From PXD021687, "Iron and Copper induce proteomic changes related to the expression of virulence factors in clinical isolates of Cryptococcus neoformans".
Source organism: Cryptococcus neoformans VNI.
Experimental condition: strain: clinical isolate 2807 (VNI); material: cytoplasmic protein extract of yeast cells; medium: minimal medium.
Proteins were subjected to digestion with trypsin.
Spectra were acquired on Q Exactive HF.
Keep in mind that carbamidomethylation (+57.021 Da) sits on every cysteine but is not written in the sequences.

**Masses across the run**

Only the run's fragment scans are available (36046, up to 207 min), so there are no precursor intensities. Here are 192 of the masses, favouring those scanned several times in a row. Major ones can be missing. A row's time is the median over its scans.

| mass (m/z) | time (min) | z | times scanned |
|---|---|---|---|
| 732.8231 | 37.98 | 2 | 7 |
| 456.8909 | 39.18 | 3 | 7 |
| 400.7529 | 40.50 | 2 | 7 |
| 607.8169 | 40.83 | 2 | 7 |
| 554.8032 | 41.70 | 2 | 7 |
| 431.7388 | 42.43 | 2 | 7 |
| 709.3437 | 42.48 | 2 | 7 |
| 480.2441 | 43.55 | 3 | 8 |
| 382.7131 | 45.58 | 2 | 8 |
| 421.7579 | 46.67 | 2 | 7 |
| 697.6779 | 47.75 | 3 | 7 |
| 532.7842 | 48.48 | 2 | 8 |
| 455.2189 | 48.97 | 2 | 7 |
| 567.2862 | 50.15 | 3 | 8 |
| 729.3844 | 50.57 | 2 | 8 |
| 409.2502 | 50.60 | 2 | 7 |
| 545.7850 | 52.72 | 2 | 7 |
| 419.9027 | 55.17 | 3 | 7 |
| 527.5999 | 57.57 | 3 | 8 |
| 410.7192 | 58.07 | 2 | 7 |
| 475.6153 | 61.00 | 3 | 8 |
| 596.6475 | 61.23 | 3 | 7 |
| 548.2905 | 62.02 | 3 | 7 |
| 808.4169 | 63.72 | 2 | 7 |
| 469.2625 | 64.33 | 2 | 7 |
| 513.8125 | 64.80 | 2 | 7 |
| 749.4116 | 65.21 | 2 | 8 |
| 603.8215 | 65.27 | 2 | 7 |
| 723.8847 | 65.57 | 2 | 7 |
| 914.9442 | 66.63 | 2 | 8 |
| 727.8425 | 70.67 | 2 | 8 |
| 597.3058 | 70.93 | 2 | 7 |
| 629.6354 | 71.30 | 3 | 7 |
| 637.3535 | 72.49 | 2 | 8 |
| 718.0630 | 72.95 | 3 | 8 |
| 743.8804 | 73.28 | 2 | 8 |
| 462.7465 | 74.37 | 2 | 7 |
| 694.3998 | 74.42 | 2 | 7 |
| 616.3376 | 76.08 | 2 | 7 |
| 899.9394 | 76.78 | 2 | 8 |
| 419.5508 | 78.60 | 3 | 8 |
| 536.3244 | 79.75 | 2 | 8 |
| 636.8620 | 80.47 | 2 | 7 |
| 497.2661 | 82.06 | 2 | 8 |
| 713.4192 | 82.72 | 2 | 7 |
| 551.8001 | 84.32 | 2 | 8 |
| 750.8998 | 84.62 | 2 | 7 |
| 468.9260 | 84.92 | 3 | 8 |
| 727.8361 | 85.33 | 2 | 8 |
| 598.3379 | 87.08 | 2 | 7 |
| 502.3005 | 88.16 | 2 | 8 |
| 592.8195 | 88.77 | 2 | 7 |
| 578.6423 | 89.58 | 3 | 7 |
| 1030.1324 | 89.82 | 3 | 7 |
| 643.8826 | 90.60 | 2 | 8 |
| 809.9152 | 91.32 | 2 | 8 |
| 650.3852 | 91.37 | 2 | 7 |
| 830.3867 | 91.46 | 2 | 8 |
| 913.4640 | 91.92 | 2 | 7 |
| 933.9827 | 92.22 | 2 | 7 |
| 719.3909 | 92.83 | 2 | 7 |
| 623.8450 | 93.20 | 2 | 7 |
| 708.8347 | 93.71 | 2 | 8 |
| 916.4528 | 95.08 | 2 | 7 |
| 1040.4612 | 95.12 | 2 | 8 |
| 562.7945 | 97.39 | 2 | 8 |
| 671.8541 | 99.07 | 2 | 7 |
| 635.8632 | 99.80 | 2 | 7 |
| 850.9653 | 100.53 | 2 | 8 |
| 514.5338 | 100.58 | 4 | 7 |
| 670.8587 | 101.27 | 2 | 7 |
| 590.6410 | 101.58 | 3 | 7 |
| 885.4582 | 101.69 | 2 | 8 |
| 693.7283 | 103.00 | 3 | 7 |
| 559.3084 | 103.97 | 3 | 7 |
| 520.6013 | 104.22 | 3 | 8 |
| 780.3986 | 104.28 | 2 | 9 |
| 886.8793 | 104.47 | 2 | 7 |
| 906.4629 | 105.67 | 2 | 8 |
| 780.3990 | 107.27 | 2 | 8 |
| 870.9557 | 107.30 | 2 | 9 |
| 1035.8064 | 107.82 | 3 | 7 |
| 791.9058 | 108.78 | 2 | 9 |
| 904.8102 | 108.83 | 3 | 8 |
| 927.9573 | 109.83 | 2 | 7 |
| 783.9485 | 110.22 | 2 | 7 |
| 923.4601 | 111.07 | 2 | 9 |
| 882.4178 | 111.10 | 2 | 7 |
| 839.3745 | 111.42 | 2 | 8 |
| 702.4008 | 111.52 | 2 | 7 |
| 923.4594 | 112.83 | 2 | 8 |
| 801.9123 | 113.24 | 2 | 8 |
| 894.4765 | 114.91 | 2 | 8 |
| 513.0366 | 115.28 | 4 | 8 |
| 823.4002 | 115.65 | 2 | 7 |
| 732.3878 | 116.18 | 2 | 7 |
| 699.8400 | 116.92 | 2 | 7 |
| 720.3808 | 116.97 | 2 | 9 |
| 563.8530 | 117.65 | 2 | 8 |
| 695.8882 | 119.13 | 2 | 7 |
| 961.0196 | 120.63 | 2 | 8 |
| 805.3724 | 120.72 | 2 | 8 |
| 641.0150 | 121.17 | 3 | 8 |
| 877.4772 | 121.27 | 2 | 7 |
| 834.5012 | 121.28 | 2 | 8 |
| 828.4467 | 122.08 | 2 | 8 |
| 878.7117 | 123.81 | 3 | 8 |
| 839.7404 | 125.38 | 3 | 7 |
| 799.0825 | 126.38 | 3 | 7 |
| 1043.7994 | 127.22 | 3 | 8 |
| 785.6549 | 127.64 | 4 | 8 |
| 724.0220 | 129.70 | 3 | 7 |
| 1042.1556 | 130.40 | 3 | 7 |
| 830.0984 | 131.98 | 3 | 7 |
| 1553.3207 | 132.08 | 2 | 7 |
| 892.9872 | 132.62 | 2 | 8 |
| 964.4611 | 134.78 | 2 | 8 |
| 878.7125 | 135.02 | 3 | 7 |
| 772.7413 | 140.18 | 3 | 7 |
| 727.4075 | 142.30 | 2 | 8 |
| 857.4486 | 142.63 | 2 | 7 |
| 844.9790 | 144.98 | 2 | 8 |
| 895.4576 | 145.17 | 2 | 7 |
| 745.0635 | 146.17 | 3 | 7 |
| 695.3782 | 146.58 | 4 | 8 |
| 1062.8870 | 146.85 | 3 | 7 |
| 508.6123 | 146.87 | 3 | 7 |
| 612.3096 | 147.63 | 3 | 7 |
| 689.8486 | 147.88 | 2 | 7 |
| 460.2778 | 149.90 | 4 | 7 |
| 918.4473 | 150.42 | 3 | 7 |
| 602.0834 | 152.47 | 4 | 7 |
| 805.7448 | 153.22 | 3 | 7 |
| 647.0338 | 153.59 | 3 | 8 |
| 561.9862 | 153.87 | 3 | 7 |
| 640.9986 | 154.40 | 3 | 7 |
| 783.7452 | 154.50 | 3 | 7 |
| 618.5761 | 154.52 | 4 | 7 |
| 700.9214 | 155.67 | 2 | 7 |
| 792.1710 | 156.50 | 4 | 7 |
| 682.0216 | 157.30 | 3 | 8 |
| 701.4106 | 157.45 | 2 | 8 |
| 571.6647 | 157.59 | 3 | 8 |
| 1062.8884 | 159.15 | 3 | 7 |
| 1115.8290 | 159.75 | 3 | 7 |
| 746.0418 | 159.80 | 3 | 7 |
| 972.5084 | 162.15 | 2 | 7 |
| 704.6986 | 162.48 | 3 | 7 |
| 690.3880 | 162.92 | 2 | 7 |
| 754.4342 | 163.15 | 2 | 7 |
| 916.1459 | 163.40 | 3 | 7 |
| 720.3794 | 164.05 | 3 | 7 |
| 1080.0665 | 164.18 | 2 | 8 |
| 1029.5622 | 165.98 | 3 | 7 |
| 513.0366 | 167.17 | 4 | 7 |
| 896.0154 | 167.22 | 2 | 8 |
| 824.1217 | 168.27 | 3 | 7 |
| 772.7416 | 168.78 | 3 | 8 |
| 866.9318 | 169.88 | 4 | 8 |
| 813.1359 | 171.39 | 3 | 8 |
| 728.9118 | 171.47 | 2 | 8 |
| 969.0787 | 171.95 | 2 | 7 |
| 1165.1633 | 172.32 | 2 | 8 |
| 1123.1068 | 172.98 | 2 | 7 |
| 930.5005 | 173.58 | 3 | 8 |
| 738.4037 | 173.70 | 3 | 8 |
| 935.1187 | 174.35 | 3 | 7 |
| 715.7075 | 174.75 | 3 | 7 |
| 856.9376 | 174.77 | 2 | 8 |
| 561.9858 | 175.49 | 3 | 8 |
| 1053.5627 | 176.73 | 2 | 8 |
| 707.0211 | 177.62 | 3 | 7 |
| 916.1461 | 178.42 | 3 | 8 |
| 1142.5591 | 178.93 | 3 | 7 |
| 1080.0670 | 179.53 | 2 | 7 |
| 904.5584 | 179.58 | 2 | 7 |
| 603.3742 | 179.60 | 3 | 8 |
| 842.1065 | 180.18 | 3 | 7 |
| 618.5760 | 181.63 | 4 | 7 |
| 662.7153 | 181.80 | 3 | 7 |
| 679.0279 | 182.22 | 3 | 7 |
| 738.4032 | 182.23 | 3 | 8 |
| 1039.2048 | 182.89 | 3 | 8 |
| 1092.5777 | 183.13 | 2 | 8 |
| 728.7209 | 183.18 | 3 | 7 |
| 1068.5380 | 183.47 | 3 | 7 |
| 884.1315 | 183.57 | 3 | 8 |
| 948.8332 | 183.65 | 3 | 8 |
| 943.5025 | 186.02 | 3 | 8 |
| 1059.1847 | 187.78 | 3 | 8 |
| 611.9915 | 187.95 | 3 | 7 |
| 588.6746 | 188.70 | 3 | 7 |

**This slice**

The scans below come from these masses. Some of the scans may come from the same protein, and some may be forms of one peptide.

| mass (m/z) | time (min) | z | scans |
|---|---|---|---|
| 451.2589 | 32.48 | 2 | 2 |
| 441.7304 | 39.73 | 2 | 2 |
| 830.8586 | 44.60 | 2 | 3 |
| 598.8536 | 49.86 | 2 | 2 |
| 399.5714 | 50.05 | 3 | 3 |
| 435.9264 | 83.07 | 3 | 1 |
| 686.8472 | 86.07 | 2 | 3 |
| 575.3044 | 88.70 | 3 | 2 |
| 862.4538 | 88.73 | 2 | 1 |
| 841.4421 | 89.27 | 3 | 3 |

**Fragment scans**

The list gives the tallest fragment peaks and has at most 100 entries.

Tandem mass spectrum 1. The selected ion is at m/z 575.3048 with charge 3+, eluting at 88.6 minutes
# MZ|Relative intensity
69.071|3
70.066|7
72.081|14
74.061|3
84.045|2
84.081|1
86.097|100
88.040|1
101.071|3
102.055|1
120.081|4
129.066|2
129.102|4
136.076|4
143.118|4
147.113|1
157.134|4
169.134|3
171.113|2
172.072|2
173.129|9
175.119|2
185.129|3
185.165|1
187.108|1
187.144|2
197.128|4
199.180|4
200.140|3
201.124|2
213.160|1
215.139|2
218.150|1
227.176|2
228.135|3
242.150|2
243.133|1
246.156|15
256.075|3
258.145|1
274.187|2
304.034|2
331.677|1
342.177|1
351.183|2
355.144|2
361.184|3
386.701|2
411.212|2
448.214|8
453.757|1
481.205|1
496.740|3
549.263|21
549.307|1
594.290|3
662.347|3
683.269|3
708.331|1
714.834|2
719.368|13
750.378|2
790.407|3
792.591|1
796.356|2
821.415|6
Peak assignments:
| m/z | ion |
|---|---|
| 72.081 | Imm-V |
| 74.061 | Imm-T |
| 86.097 | Imm-L/I |
| 88.040 | Imm-D |
| 101.071 | internal-AG-CO |
| 129.066 | internal-AG |
| 143.118 | internal-IG-CO |
| 157.134 | internal-AI-CO |
| 171.113 | internal-IG |
| 175.119 | y1 |
| 185.129 | internal-AI |
| 187.144 | internal-LT-CO |
| 197.128 | internal-LT-H2O |
| 201.124 | a2 |
| 215.139 | internal-LT |
| 228.135 | internal-GVA |
| 242.150 | internal-IAG |
| 246.156 | y2 |
| 331.677 | y6^2+ |
| 351.183 | y7-H2O^2+ |
| 361.184 | y3 |
| 386.701 | y8-H2O^2+ |
| 411.212 | b8^2+ |
| 448.214 | y4 |
| 481.205 | b4 |
| 549.263 | y5 |
| 594.290 | b5 |
| 662.347 | y6 |
| 719.368 | y7 |
| 750.378 | b7 |
| 790.407 | y8 |
| 821.415 | b8 |
Candidate sequences:
* IDDHIGVAIAGLTSDAR	0.99
Protein: Proteasome subunit alpha type (CNAG_04071, J9VJH4)

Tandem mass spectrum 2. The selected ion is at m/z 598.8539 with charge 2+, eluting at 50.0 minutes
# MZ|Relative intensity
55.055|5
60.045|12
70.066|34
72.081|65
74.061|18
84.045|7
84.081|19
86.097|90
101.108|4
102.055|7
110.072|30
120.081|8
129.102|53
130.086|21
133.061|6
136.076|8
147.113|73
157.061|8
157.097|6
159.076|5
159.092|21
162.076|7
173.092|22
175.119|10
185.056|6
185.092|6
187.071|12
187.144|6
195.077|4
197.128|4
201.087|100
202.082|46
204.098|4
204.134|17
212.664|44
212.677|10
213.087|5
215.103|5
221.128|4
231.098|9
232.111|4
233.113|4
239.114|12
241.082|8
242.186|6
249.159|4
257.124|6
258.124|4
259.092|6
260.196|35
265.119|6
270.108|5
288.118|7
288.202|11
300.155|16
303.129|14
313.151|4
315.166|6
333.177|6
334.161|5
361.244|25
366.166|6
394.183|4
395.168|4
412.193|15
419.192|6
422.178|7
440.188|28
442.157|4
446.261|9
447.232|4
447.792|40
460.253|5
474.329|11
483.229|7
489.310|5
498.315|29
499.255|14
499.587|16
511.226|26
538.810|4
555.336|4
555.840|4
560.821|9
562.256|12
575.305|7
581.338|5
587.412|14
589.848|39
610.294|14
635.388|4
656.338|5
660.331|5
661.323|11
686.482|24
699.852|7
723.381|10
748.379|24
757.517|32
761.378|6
Peak assignments:
| m/z | ion |
|---|---|
| 60.045 | a1 |
| 72.081 | Imm-V |
| 74.061 | Imm-T |
| 84.081 | Imm-K-NH3 |
| 86.097 | Imm-L/I |
| 101.108 | Imm-K |
| 110.072 | Imm-H |
| 129.102 | y1-H2O |
| 130.086 | y1-NH3 |
| 147.113 | y1 |
| 185.056 | b2-NH3 |
| 202.082 | b2 |
| 239.114 | internal-TH |
| 242.186 | y2-H2O |
| 260.196 | y2 |
| 303.129 | b3 |
| 361.244 | y3 |
| 412.193 | a4 |
| 422.178 | b4-H2O |
| 440.188 | b4 |
| 447.792 | y8^2+ |
| 460.253 | b9-H2O^2+ |
| 474.329 | y4 |
| 483.229 | a5 |
| 489.310 | y9-H2O^2+ |
| 498.315 | y9^2+ |
| 511.226 | b5 |
| 555.336 | y10^2+ |
| 555.840 | y10^2+ 13C |
| 587.412 | y5 |
| 589.848 | precursor-H2O^2+ |
| 610.294 | b6 |
| 686.482 | y6 |
| 723.381 | b7 |
| 757.517 | y7 |
Candidate sequences:
* SNTHAVLLTLK	0.99
Protein: Proteasome subunit alpha type (CNAG_04071, J9VJH4)

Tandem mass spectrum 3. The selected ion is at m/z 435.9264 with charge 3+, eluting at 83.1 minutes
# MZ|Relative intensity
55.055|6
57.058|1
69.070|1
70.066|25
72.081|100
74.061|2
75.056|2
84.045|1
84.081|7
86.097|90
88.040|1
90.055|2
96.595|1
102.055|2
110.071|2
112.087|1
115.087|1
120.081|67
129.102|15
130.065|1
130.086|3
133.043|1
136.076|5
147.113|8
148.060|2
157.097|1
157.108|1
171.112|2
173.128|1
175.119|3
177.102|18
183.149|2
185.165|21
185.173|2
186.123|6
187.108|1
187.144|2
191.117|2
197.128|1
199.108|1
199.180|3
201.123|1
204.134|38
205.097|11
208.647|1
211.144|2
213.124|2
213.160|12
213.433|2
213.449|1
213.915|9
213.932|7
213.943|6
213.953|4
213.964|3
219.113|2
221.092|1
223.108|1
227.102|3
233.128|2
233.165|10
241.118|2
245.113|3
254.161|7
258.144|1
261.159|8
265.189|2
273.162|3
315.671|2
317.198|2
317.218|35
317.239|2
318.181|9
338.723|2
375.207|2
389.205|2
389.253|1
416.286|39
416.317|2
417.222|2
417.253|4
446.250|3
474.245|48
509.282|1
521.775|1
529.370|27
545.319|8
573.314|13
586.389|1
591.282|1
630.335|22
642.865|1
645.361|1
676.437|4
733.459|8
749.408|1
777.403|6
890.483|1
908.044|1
Peak assignments:
| m/z | ion |
|---|---|
| 70.066 | Imm-P |
| 72.081 | Imm-V |
| 74.061 | y1^2+ |
| 84.081 | Imm-K-NH3 |
| 86.097 | Imm-L/I |
| 112.087 | Imm-R-NH3 |
| 120.081 | Imm-F |
| 129.102 | y1-H2O |
| 130.086 | y1-NH3 |
| 136.076 | Imm-Y |
| 147.113 | y1 |
| 157.097 | internal-GV |
| 171.112 | internal-IG |
| 177.102 | internal-GF-CO |
| 185.165 | internal-LV-CO |
| 186.123 | y2-H2O |
| 187.108 | y2-NH3 |
| 204.134 | y2 |
| 205.097 | internal-GF |
| 208.647 | y4^2+ |
| 213.160 | internal-LV |
| 221.092 | internal-YG |
| 233.165 | internal-FL-CO |
| 254.161 | b2 |
| 261.159 | internal-FL |
| 265.189 | y5^2+ |
| 315.671 | b6^2+ |
| 317.218 | y3 |
| 318.181 | internal-GFL |
| 338.723 | y6^2+ |
| 389.205 | b7^2+ |
| 416.286 | y4 |
| 417.222 | b3 |
| 446.250 | a4 |
| 474.245 | b4 |
| 529.370 | y5 |
| 545.319 | a5 |
| 573.314 | b5 |
| 630.335 | b6 |
| 676.437 | y6 |
| 733.459 | y7 |
| 749.408 | a7 |
| 777.403 | b7 |
| 890.483 | b8 |
Candidate sequences:
* RPYGVGFLVIGK	0.99
Protein: Proteasome subunit alpha type (CNAG_04071, J9VJH4)

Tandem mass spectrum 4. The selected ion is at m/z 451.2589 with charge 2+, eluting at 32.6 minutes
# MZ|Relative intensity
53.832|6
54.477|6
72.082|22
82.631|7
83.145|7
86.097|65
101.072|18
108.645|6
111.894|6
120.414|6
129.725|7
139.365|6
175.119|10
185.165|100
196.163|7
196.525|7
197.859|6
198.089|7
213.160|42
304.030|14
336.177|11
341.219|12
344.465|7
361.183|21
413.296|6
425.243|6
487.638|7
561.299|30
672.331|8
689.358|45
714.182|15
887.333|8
Peak assignments:
| m/z | ion |
|---|---|
| 72.082 | Imm-V |
| 86.097 | Imm-L/I |
| 101.072 | Imm-Q |
| 175.119 | y1 |
| 185.165 | a2 |
| 213.160 | b2 |
| 336.177 | y6-H2O^2+ |
| 341.219 | b3 |
| 361.183 | y3 |
| 561.299 | y5 |
| 672.331 | y6-NH3 |
| 689.358 | y6 |
Candidate sequences:
* LVQSIADR	0.90
Protein: Proteasome subunit alpha type (CNAG_04071, J9VJH4)

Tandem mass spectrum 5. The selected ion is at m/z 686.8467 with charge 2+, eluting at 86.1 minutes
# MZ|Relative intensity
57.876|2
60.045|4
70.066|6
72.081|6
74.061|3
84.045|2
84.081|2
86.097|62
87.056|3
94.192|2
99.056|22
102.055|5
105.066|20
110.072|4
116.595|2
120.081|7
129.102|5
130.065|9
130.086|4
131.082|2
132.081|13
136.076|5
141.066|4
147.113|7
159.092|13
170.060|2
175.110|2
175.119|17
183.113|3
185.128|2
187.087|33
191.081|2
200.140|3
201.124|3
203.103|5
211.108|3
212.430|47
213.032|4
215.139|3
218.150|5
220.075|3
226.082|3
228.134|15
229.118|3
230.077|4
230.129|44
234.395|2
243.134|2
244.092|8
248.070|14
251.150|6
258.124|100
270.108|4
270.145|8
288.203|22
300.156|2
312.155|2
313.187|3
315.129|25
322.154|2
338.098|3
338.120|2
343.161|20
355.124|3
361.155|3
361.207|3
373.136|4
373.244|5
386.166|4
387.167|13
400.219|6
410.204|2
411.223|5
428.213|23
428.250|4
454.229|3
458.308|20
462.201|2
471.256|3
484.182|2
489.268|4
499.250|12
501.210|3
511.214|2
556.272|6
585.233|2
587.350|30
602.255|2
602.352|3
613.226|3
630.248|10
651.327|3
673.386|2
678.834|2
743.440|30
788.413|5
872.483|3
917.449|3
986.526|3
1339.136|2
Peak assignments:
| m/z | ion |
|---|---|
| 72.081 | Imm-V |
| 84.045 | Imm-E-H2O |
| 86.097 | Imm-L/I |
| 87.056 | Imm-N |
| 102.055 | Imm-E |
| 159.092 | Imm-W |
| 175.119 | y1 |
| 201.124 | internal-VE-CO |
| 211.108 | internal-VE-H2O |
| 226.082 | internal-EN-H2O |
| 229.118 | internal-VE |
| 230.129 | a2 |
| 244.092 | internal-EN |
| 258.124 | b2 |
| 288.203 | y2 |
| 300.156 | internal-EGI |
| 343.161 | internal-GVEG |
| 355.124 | internal-ENE-H2O |
| 373.136 | internal-ENE |
| 387.167 | b3 |
| 458.308 | y4 |
| 484.182 | b4-NH3 |
| 501.210 | b4 |
| 587.350 | y5 |
| 602.255 | a5 |
| 613.226 | b5-NH3 |
| 630.248 | b5 |
| 651.327 | y11^2+ |
| 743.440 | y7 |
| 872.483 | y8 |
| 986.526 | y9 |
Candidate sequences:
* AWENEGVEGILR	0.99
Protein: Proteasome subunit alpha type (CNAG_04071, J9VJH4)

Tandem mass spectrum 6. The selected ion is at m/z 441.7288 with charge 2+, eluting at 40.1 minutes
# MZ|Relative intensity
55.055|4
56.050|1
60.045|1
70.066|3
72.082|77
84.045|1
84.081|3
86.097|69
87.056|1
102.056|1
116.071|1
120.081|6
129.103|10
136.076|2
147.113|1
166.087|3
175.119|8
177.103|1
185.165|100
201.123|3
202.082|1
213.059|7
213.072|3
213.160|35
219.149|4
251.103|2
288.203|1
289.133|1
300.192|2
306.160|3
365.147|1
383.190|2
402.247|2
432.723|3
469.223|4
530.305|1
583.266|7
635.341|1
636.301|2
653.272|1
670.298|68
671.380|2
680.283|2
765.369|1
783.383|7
Peak assignments:
| m/z | ion |
|---|---|
| 60.045 | Imm-S |
| 72.082 | Imm-V |
| 86.097 | Imm-L/I |
| 87.056 | Imm-N |
| 136.076 | Imm-Y |
| 175.119 | y1 |
| 185.165 | a2 |
| 201.123 | internal-LS |
| 202.082 | internal-SN |
| 213.160 | b2 |
| 289.133 | y2-NH3 |
| 300.192 | b3 |
| 306.160 | y2 |
| 365.147 | internal-SNY |
| 383.190 | y6-H2O^2+ |
| 432.723 | precursor-H2O^2+ |
| 469.223 | y3 |
| 583.266 | y4 |
| 653.272 | y5-NH3 |
| 670.298 | y5 |
| 765.369 | y6-H2O |
| 783.383 | y6 |
Candidate sequences:
* VLSNYMR	0.99
Protein: Proteasome subunit alpha type (CNAG_04071, J9VJH4)

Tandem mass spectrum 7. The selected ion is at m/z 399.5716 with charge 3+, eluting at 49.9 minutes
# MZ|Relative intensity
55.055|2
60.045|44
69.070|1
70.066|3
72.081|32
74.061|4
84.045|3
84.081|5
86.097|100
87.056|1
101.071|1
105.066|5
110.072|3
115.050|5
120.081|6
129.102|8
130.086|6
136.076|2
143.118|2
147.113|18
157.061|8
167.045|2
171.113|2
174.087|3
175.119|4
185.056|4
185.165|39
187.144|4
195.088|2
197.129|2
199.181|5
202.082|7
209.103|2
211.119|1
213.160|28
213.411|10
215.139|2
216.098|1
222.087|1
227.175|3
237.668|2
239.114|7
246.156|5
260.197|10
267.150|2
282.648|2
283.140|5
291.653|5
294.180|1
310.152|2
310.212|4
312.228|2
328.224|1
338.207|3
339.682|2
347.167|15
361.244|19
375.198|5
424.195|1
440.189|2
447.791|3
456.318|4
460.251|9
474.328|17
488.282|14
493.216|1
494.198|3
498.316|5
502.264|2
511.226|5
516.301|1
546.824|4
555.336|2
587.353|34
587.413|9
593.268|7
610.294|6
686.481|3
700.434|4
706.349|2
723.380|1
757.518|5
Same neutral mass as scan 2, at another charge and at about the same time. The peaks in common include that scan's y3, y4, y5, y6, y7, y8^2+, y9^2+ and y10^2+.
Peak assignments:
| m/z | ion |
|---|---|
| 60.045 | a1 |
| 72.081 | Imm-V |
| 74.061 | y1^2+ |
| 84.081 | Imm-K-NH3 |
| 86.097 | Imm-L/I |
| 87.056 | Imm-N |
| 110.072 | Imm-H |
| 129.102 | y1-H2O |
| 130.086 | y1-NH3 |
| 143.118 | internal-AV-CO |
| 147.113 | y1 |
| 171.113 | internal-AV |
| 174.087 | a2 |
| 185.056 | b2-NH3 |
| 185.165 | internal-VL-CO |
| 187.144 | internal-LT-CO |
| 197.129 | internal-LT-H2O |
| 199.181 | internal-LL-CO |
| 202.082 | b2 |
| 209.103 | internal-HA |
| 211.119 | internal-TH-CO |
| 213.160 | internal-VL |
| 215.139 | internal-LT |
| 216.098 | internal-NT |
| 227.175 | internal-LL |
| 237.668 | y4^2+ |
| 239.114 | internal-TH |
| 260.197 | y2 |
| 310.152 | internal-THA |
| 310.212 | internal-LLT-H2O |
| 328.224 | internal-LLT |
| 361.244 | y3 |
| 424.195 | internal-NTHA |
| 440.189 | b4 |
| 447.791 | y8^2+ |
| 456.318 | y4-H2O |
| 460.251 | b9-H2O^2+ |
| 474.328 | y4 |
| 493.216 | b5-H2O |
| 494.198 | b5-NH3 |
| 498.316 | y9^2+ |
| 511.226 | b5 |
| 546.824 | y10-NH3^2+ |
| 555.336 | y10^2+ |
| 587.413 | y5 |
| 593.268 | b6-NH3 |
| 610.294 | b6 |
| 686.481 | y6 |
| 706.349 | b7-NH3 |
| 723.380 | b7 |
| 757.518 | y7 |
Candidate sequences:
* SNTHAVLLTLK	0.99
Protein: Proteasome subunit alpha type (CNAG_04071, J9VJH4)

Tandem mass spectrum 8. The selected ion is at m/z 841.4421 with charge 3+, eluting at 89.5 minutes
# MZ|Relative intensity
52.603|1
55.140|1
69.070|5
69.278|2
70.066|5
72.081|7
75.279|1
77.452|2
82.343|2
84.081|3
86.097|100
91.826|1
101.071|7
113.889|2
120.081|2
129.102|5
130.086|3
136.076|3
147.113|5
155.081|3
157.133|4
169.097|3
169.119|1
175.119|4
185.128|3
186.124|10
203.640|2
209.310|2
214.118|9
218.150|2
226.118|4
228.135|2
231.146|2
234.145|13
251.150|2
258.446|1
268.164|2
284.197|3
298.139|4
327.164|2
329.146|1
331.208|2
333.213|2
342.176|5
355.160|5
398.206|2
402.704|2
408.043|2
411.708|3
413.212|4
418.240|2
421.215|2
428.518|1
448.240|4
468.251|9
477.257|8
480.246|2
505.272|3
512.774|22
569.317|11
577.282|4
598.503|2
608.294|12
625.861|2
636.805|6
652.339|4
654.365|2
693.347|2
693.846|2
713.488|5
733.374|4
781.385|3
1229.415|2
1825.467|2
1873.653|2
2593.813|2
Peak assignments:
| m/z | ion |
|---|---|
| 70.066 | Imm-P |
| 72.081 | Imm-V |
| 84.081 | Imm-K-NH3 |
| 86.097 | Imm-L/I |
| 101.071 | Imm-Q |
| 129.102 | y1-H2O |
| 130.086 | y1-NH3 |
| 147.113 | y1 |
| 155.081 | internal-GP |
| 157.133 | internal-IA-CO |
| 169.097 | internal-PA |
| 185.128 | internal-IA |
| 226.118 | internal-GPA |
| 228.135 | internal-LN |
| 234.145 | y2 |
| 251.150 | b2 |
| 268.164 | internal-IGP |
| 284.197 | internal-IIG |
| 298.139 | internal-PAE |
| 333.213 | y3 |
| 342.176 | internal-GQGV |
| 355.160 | internal-GPAE |
| 411.708 | b8-H2O^2+ |
| 448.240 | y4 |
| 468.251 | b9-H2O^2+ |
| 477.257 | b9^2+ |
| 512.774 | b10^2+ |
| 569.317 | b11^2+ |
| 577.282 | y5 |
| 608.294 | y12^2+ |
| 625.861 | b12^2+ |
| 636.805 | y13^2+ |
| 652.339 | b6 |
| 654.365 | b13^2+ |
| 693.347 | y14^2+ |
| 693.846 | y14^2+ 13C |
| 733.374 | y7 |
Candidate sequences:
* HLSSLNTSIAIIGPAEGQGVEDVSK	0.99
Protein: Proteasome subunit alpha type (CNAG_04071, J9VJH4)

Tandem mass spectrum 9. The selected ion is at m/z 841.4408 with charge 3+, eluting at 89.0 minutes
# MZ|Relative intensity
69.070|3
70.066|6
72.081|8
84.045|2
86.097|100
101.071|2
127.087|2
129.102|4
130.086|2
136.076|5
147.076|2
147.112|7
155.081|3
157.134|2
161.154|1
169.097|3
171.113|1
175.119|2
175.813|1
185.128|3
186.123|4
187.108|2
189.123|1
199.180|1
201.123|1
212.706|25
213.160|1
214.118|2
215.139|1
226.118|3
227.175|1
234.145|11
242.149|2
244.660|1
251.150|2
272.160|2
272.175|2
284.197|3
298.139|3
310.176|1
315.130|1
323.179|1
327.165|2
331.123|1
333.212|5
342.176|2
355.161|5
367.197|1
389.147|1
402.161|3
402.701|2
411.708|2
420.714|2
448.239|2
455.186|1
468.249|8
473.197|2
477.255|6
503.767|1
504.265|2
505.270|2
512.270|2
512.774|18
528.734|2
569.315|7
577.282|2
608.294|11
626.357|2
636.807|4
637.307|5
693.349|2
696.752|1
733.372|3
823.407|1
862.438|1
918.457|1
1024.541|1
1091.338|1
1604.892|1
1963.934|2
The same precursor as scan 8 and at about the same time. Shared peaks include scan 8's y2, y3, y4, y5, y7, y12^2+, y13^2+ and y14^2+.
Peak assignments:
| m/z | ion |
|---|---|
| 70.066 | Imm-P |
| 72.081 | Imm-V |
| 84.045 | Imm-E-H2O |
| 86.097 | Imm-L/I |
| 101.071 | Imm-Q |
| 127.087 | internal-GP-CO |
| 129.102 | y1-H2O |
| 130.086 | y1-NH3 |
| 147.112 | y1 |
| 155.081 | internal-GP |
| 157.134 | internal-IA-CO |
| 169.097 | internal-PA |
| 171.113 | internal-IG |
| 185.128 | internal-IA |
| 187.108 | internal-VS |
| 199.180 | internal-II-CO |
| 201.123 | internal-LS |
| 226.118 | internal-GPA |
| 227.175 | internal-II |
| 234.145 | y2 |
| 251.150 | b2 |
| 272.160 | internal-SIA |
| 284.197 | internal-IIG |
| 298.139 | internal-PAE |
| 315.130 | internal-EGQ |
| 333.212 | y3 |
| 342.176 | internal-GQGV |
| 355.161 | internal-GPAE |
| 411.708 | b8-H2O^2+ |
| 420.714 | b8^2+ |
| 448.239 | y4 |
| 468.249 | b9-H2O^2+ |
| 477.255 | b9^2+ |
| 503.767 | b10-H2O^2+ |
| 504.265 | b10-NH3^2+ |
| 512.774 | b10^2+ |
| 569.315 | b11^2+ |
| 577.282 | y5 |
| 608.294 | y12^2+ |
| 636.807 | y13^2+ |
| 637.307 | y13^2+ 13C |
| 693.349 | y14^2+ |
| 733.372 | y7 |
| 918.457 | y9 |
| 1024.541 | b10 |
Candidate sequences:
* HLSSLNTSIAIIGPAEGQGVEDVSK	0.99
Protein: Proteasome subunit alpha type (CNAG_04071, J9VJH4)

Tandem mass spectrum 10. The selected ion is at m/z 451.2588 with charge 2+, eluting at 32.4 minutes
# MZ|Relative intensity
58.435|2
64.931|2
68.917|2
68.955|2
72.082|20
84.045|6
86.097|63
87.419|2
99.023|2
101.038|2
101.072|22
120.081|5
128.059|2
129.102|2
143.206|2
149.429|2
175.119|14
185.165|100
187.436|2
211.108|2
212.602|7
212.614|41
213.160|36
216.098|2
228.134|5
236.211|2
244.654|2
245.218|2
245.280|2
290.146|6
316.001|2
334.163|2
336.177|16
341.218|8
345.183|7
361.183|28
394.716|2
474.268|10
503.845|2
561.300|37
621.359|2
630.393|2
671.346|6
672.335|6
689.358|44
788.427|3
The same precursor as scan 4 and at about the same time. Shared peaks include that scan's b2, b3, y1, y3, y5 and y6.
Peak assignments:
| m/z | ion |
|---|---|
| 72.082 | Imm-V |
| 84.045 | Imm-Q-NH3 |
| 86.097 | Imm-L/I |
| 101.072 | Imm-Q |
| 175.119 | y1 |
| 185.165 | a2 |
| 213.160 | b2 |
| 216.098 | internal-QS |
| 228.134 | internal-VQ |
| 290.146 | y2 |
| 336.177 | y6-H2O^2+ |
| 341.218 | b3 |
| 345.183 | y6^2+ |
| 361.183 | y3 |
| 394.716 | y7^2+ |
| 474.268 | y4 |
| 561.300 | y5 |
| 671.346 | y6-H2O |
| 672.335 | y6-NH3 |
| 689.358 | y6 |
| 788.427 | y7 |
Candidate sequences:
* LVQSIADR	0.99
Protein: Proteasome subunit alpha type (CNAG_04071, J9VJH4)

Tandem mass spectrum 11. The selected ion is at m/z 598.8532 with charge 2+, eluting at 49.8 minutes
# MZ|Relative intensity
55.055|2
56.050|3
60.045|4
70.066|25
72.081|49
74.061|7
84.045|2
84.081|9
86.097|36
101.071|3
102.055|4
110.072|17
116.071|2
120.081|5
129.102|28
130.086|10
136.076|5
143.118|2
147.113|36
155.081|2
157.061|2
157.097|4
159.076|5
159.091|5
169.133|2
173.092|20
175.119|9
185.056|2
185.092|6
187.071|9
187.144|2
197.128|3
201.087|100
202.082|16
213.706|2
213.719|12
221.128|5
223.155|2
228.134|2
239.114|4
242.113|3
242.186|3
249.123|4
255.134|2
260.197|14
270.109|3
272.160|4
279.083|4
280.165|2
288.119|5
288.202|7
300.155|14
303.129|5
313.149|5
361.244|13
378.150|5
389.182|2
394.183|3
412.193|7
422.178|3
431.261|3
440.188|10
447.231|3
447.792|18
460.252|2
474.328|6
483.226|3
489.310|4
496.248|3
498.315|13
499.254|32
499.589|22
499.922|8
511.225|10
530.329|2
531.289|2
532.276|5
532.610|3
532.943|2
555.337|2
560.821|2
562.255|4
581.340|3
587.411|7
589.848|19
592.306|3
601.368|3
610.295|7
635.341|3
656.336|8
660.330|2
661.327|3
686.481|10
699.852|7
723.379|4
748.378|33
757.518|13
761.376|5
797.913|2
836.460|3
The same neutral mass as scan 7, at another charge and at about the same time. Recurring here: scan 7's y3, y4, y5, y6, y7, y8^2+, y9^2+ and y10^2+.
Peak assignments:
| m/z | ion |
|---|---|
| 60.045 | a1 |
| 72.081 | Imm-V |
| 74.061 | Imm-T |
| 84.081 | Imm-K-NH3 |
| 86.097 | Imm-L/I |
| 110.072 | Imm-H |
| 129.102 | y1-H2O |
| 130.086 | y1-NH3 |
| 147.113 | y1 |
| 185.056 | b2-NH3 |
| 202.082 | b2 |
| 242.186 | y2-H2O |
| 260.197 | y2 |
| 303.129 | b3 |
| 361.244 | y3 |
| 412.193 | a4 |
| 422.178 | b4-H2O |
| 440.188 | b4 |
| 447.792 | y8^2+ |
| 460.252 | b9-H2O^2+ |
| 474.328 | y4 |
| 489.310 | y9-H2O^2+ |
| 498.315 | y9^2+ |
| 511.225 | b5 |
| 555.337 | y10^2+ |
| 587.411 | y5 |
| 589.848 | precursor-H2O^2+ |
| 610.295 | b6 |
| 686.481 | y6 |
| 723.379 | b7 |
| 757.518 | y7 |
| 836.460 | b8 |
Candidate sequences:
* SNTHAVLLTLK	0.99
Protein: Proteasome subunit alpha type (CNAG_04071, J9VJH4)

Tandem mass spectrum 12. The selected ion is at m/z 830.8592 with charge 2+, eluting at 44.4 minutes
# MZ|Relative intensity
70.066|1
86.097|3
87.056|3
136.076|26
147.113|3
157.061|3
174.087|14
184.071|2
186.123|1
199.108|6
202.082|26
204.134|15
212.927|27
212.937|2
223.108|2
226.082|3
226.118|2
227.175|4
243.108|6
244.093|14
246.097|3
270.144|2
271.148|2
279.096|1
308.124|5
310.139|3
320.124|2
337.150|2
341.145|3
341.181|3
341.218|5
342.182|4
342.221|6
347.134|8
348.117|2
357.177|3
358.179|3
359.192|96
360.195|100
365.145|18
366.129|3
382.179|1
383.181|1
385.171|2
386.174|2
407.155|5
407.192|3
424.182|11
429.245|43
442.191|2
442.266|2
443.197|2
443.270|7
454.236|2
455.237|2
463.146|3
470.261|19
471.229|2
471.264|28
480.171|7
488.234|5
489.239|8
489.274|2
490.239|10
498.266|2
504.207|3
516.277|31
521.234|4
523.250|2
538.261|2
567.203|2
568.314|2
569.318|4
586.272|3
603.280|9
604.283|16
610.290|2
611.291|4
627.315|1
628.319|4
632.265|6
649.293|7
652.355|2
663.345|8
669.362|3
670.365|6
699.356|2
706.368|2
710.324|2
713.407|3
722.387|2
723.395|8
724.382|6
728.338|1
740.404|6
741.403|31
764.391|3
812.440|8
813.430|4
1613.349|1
Peak assignments:
| m/z | ion |
|---|---|
| 70.066 | Imm-P |
| 87.056 | a1 |
| 136.076 | Imm-Y |
| 147.113 | y1 |
| 174.087 | a2 |
| 184.071 | b2-H2O |
| 186.123 | y2-H2O |
| 202.082 | b2 |
| 204.134 | y2 |
| 337.150 | a3 |
| 347.134 | b3-H2O |
| 348.117 | b3-NH3 |
| 365.145 | b3 |
| 366.129 | internal-SYD |
| 429.245 | y4 |
| 463.146 | b4-NH3 |
| 480.171 | b4 |
| 498.266 | y5-H2O |
| 516.277 | y5 |
| 567.203 | b5 |
| 663.345 | y6 |
| 764.391 | y7 |
Candidate sequences:
* NSYDSDNTTFSPQGK	0.99
Protein: Proteasome subunit alpha type (CNAG_04071, J9VJH4)

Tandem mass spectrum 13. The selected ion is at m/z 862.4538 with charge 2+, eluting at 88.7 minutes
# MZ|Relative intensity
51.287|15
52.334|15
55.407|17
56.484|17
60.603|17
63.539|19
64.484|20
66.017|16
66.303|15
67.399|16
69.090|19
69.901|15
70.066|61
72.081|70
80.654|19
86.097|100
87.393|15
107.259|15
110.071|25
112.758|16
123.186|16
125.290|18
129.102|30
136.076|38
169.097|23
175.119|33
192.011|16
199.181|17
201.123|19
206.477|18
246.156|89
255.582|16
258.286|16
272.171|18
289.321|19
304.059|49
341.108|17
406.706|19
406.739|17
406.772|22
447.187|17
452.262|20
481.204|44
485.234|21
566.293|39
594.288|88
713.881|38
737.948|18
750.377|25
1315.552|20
Same neutral mass as scan 1, in a different charge state and at about the same time. Shared peaks include scan 1's b4, b5, b7, y1 and y2.
Peak assignments:
| m/z | ion |
|---|---|
| 72.081 | Imm-V |
| 86.097 | Imm-L/I |
| 110.071 | Imm-H |
| 175.119 | y1 |
| 201.123 | a2 |
| 246.156 | y2 |
| 481.204 | b4 |
| 566.293 | a5 |
| 594.288 | b5 |
| 750.377 | b7 |
Candidate sequences:
* IDDHIGVAIAGLTSDAR	0.90
Protein: Proteasome subunit alpha type (CNAG_04071, J9VJH4)

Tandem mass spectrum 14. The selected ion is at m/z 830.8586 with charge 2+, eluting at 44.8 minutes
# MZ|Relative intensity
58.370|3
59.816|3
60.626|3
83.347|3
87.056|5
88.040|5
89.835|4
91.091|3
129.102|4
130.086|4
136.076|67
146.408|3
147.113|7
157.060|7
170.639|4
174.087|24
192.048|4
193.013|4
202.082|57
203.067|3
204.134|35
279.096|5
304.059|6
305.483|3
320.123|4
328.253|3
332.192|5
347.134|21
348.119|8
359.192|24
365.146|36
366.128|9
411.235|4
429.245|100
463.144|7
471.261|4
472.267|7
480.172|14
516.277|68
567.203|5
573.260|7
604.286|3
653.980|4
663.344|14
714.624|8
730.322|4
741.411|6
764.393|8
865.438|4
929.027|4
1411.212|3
Same precursor as scan 12 and at about the same time. Recurring here: scan 12's b4, b5, y1, y2, y4, y5, y6 and y7.
Peak assignments:
| m/z | ion |
|---|---|
| 87.056 | a1 |
| 88.040 | Imm-D |
| 129.102 | y1-H2O |
| 130.086 | y1-NH3 |
| 136.076 | Imm-Y |
| 147.113 | y1 |
| 174.087 | a2 |
| 202.082 | b2 |
| 203.067 | internal-DS |
| 204.134 | y2 |
| 279.096 | internal-YD |
| 332.192 | y3 |
| 347.134 | b3-H2O |
| 348.119 | b3-NH3 |
| 365.146 | b3 |
| 366.128 | internal-SYD |
| 411.235 | y4-H2O |
| 429.245 | y4 |
| 463.144 | b4-NH3 |
| 480.172 | b4 |
| 516.277 | y5 |
| 567.203 | b5 |
| 663.344 | y6 |
| 730.322 | y13^2+ |
| 764.393 | y7 |
| 865.438 | y8 |
Candidate sequences:
* NSYDSDNTTFSPQGK	0.99
Protein: Proteasome subunit alpha type (CNAG_04071, J9VJH4)

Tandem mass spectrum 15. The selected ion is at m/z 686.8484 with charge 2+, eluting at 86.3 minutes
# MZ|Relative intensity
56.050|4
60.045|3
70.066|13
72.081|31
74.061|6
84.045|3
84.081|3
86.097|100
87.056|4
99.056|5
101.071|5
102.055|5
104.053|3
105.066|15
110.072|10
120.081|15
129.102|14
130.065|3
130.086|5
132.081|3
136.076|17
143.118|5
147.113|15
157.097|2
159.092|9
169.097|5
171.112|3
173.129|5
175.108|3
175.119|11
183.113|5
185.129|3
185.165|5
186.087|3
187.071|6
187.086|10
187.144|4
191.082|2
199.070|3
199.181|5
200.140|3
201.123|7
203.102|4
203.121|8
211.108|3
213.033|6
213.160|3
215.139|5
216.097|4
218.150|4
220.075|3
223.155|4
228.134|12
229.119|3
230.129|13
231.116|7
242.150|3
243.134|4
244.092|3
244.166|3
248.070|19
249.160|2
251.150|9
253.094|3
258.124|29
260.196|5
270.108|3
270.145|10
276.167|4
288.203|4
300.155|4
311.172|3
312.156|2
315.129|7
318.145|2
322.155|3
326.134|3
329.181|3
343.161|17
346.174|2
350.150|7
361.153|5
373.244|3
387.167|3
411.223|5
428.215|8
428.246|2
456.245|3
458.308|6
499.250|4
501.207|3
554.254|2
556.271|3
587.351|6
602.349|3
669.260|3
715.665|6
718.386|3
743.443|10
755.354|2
The same precursor as scan 5 and at about the same time. Recurring here: scan 5's b2, b3, b4, y1, y2, y4, y5 and y7.
Peak assignments:
| m/z | ion |
|---|---|
| 72.081 | Imm-V |
| 84.045 | Imm-E-H2O |
| 86.097 | Imm-L/I |
| 87.056 | Imm-N |
| 102.055 | Imm-E |
| 159.092 | Imm-W |
| 175.119 | y1 |
| 230.129 | a2 |
| 258.124 | b2 |
| 288.203 | y2 |
| 300.155 | internal-EGI |
| 343.161 | internal-GVEG |
| 387.167 | b3 |
| 458.308 | y4 |
| 501.207 | b4 |
| 587.351 | y5 |
| 669.260 | b6-H2O |
| 743.443 | y7 |
Candidate sequences:
* AWENEGVEGILR	0.99
Protein: Proteasome subunit alpha type (CNAG_04071, J9VJH4)

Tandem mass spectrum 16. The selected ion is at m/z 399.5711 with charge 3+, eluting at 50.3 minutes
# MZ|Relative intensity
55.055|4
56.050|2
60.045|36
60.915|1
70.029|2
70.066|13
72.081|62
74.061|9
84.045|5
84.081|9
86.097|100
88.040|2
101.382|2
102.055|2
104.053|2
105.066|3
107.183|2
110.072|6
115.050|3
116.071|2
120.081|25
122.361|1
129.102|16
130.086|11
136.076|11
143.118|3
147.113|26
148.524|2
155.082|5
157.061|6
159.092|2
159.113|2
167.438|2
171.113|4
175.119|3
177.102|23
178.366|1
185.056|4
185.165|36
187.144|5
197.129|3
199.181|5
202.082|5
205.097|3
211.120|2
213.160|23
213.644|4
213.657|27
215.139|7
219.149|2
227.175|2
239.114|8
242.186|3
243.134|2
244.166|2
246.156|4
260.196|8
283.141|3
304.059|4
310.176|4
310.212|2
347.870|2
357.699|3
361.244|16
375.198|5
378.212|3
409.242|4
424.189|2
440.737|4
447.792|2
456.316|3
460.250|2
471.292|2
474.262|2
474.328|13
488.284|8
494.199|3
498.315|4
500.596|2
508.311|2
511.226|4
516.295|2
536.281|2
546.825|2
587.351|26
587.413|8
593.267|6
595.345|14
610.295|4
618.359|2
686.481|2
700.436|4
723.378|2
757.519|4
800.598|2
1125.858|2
The same neutral mass as scan 11, in a different charge state. The peaks in common include that scan's y2, y3, y4, y5, y6, y7, y8^2+ and y9^2+.
Peak assignments:
| m/z | ion |
|---|---|
| 60.045 | a1 |
| 72.081 | Imm-V |
| 74.061 | y1^2+ |
| 84.081 | Imm-K-NH3 |
| 86.097 | Imm-L/I |
| 110.072 | Imm-H |
| 129.102 | y1-H2O |
| 130.086 | y1-NH3 |
| 143.118 | internal-AV-CO |
| 147.113 | y1 |
| 171.113 | internal-AV |
| 185.056 | b2-NH3 |
| 185.165 | internal-VL-CO |
| 187.144 | internal-LT-CO |
| 197.129 | internal-LT-H2O |
| 199.181 | internal-LL-CO |
| 202.082 | b2 |
| 211.120 | internal-TH-CO |
| 213.160 | internal-VL |
| 215.139 | internal-LT |
| 227.175 | internal-LL |
| 239.114 | internal-TH |
| 242.186 | y2-H2O |
| 260.196 | y2 |
| 361.244 | y3 |
| 447.792 | y8^2+ |
| 456.316 | y4-H2O |
| 460.250 | b9-H2O^2+ |
| 474.328 | y4 |
| 494.199 | b5-NH3 |
| 498.315 | y9^2+ |
| 511.226 | b5 |
| 546.825 | y10-NH3^2+ |
| 587.413 | y5 |
| 593.267 | b6-NH3 |
| 610.295 | b6 |
| 686.481 | y6 |
| 723.378 | b7 |
| 757.519 | y7 |
Candidate sequences:
* SNTHAVLLTLK	0.99
Protein: Proteasome subunit alpha type (CNAG_04071, J9VJH4)

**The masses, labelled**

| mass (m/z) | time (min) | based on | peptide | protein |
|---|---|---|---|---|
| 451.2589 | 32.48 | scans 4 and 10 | LVQSIADR | Proteasome subunit alpha type (J9VJH4) |
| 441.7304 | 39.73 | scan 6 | VLSNYMR | Proteasome subunit alpha type (J9VJH4) |
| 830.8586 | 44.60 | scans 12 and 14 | NSYDSDNTTFSPQGK | Proteasome subunit alpha type (J9VJH4) |
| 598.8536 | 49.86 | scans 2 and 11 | SNTHAVLLTLK | Proteasome subunit alpha type (J9VJH4) |
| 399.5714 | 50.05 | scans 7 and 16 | SNTHAVLLTLK | Proteasome subunit alpha type (J9VJH4) |
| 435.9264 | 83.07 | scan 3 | RPYGVGFLVIGK | Proteasome subunit alpha type (J9VJH4) |
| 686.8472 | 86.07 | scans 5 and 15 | AWENEGVEGILR | Proteasome subunit alpha type (J9VJH4) |
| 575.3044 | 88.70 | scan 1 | IDDHIGVAIAGLTSDAR | Proteasome subunit alpha type (J9VJH4) |
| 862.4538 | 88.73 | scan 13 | IDDHIGVAIAGLTSDAR | Proteasome subunit alpha type (J9VJH4) |
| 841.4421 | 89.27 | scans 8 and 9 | HLSSLNTSIAIIGPAEGQGVEDVSK | Proteasome subunit alpha type (J9VJH4) |

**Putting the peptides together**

- Scans 1, 2, 3, 4, 5, 6, 7, 8, 9, 10, 11, 12, 13, 14, 15 and 16: 8 peptides of Proteasome subunit alpha type (CNAG_04071, J9VJH4). These scans cover residues 4-18, 40-50, 66-89, 108-115, 126-137, 204-228 and 239-250 of its 299 residues.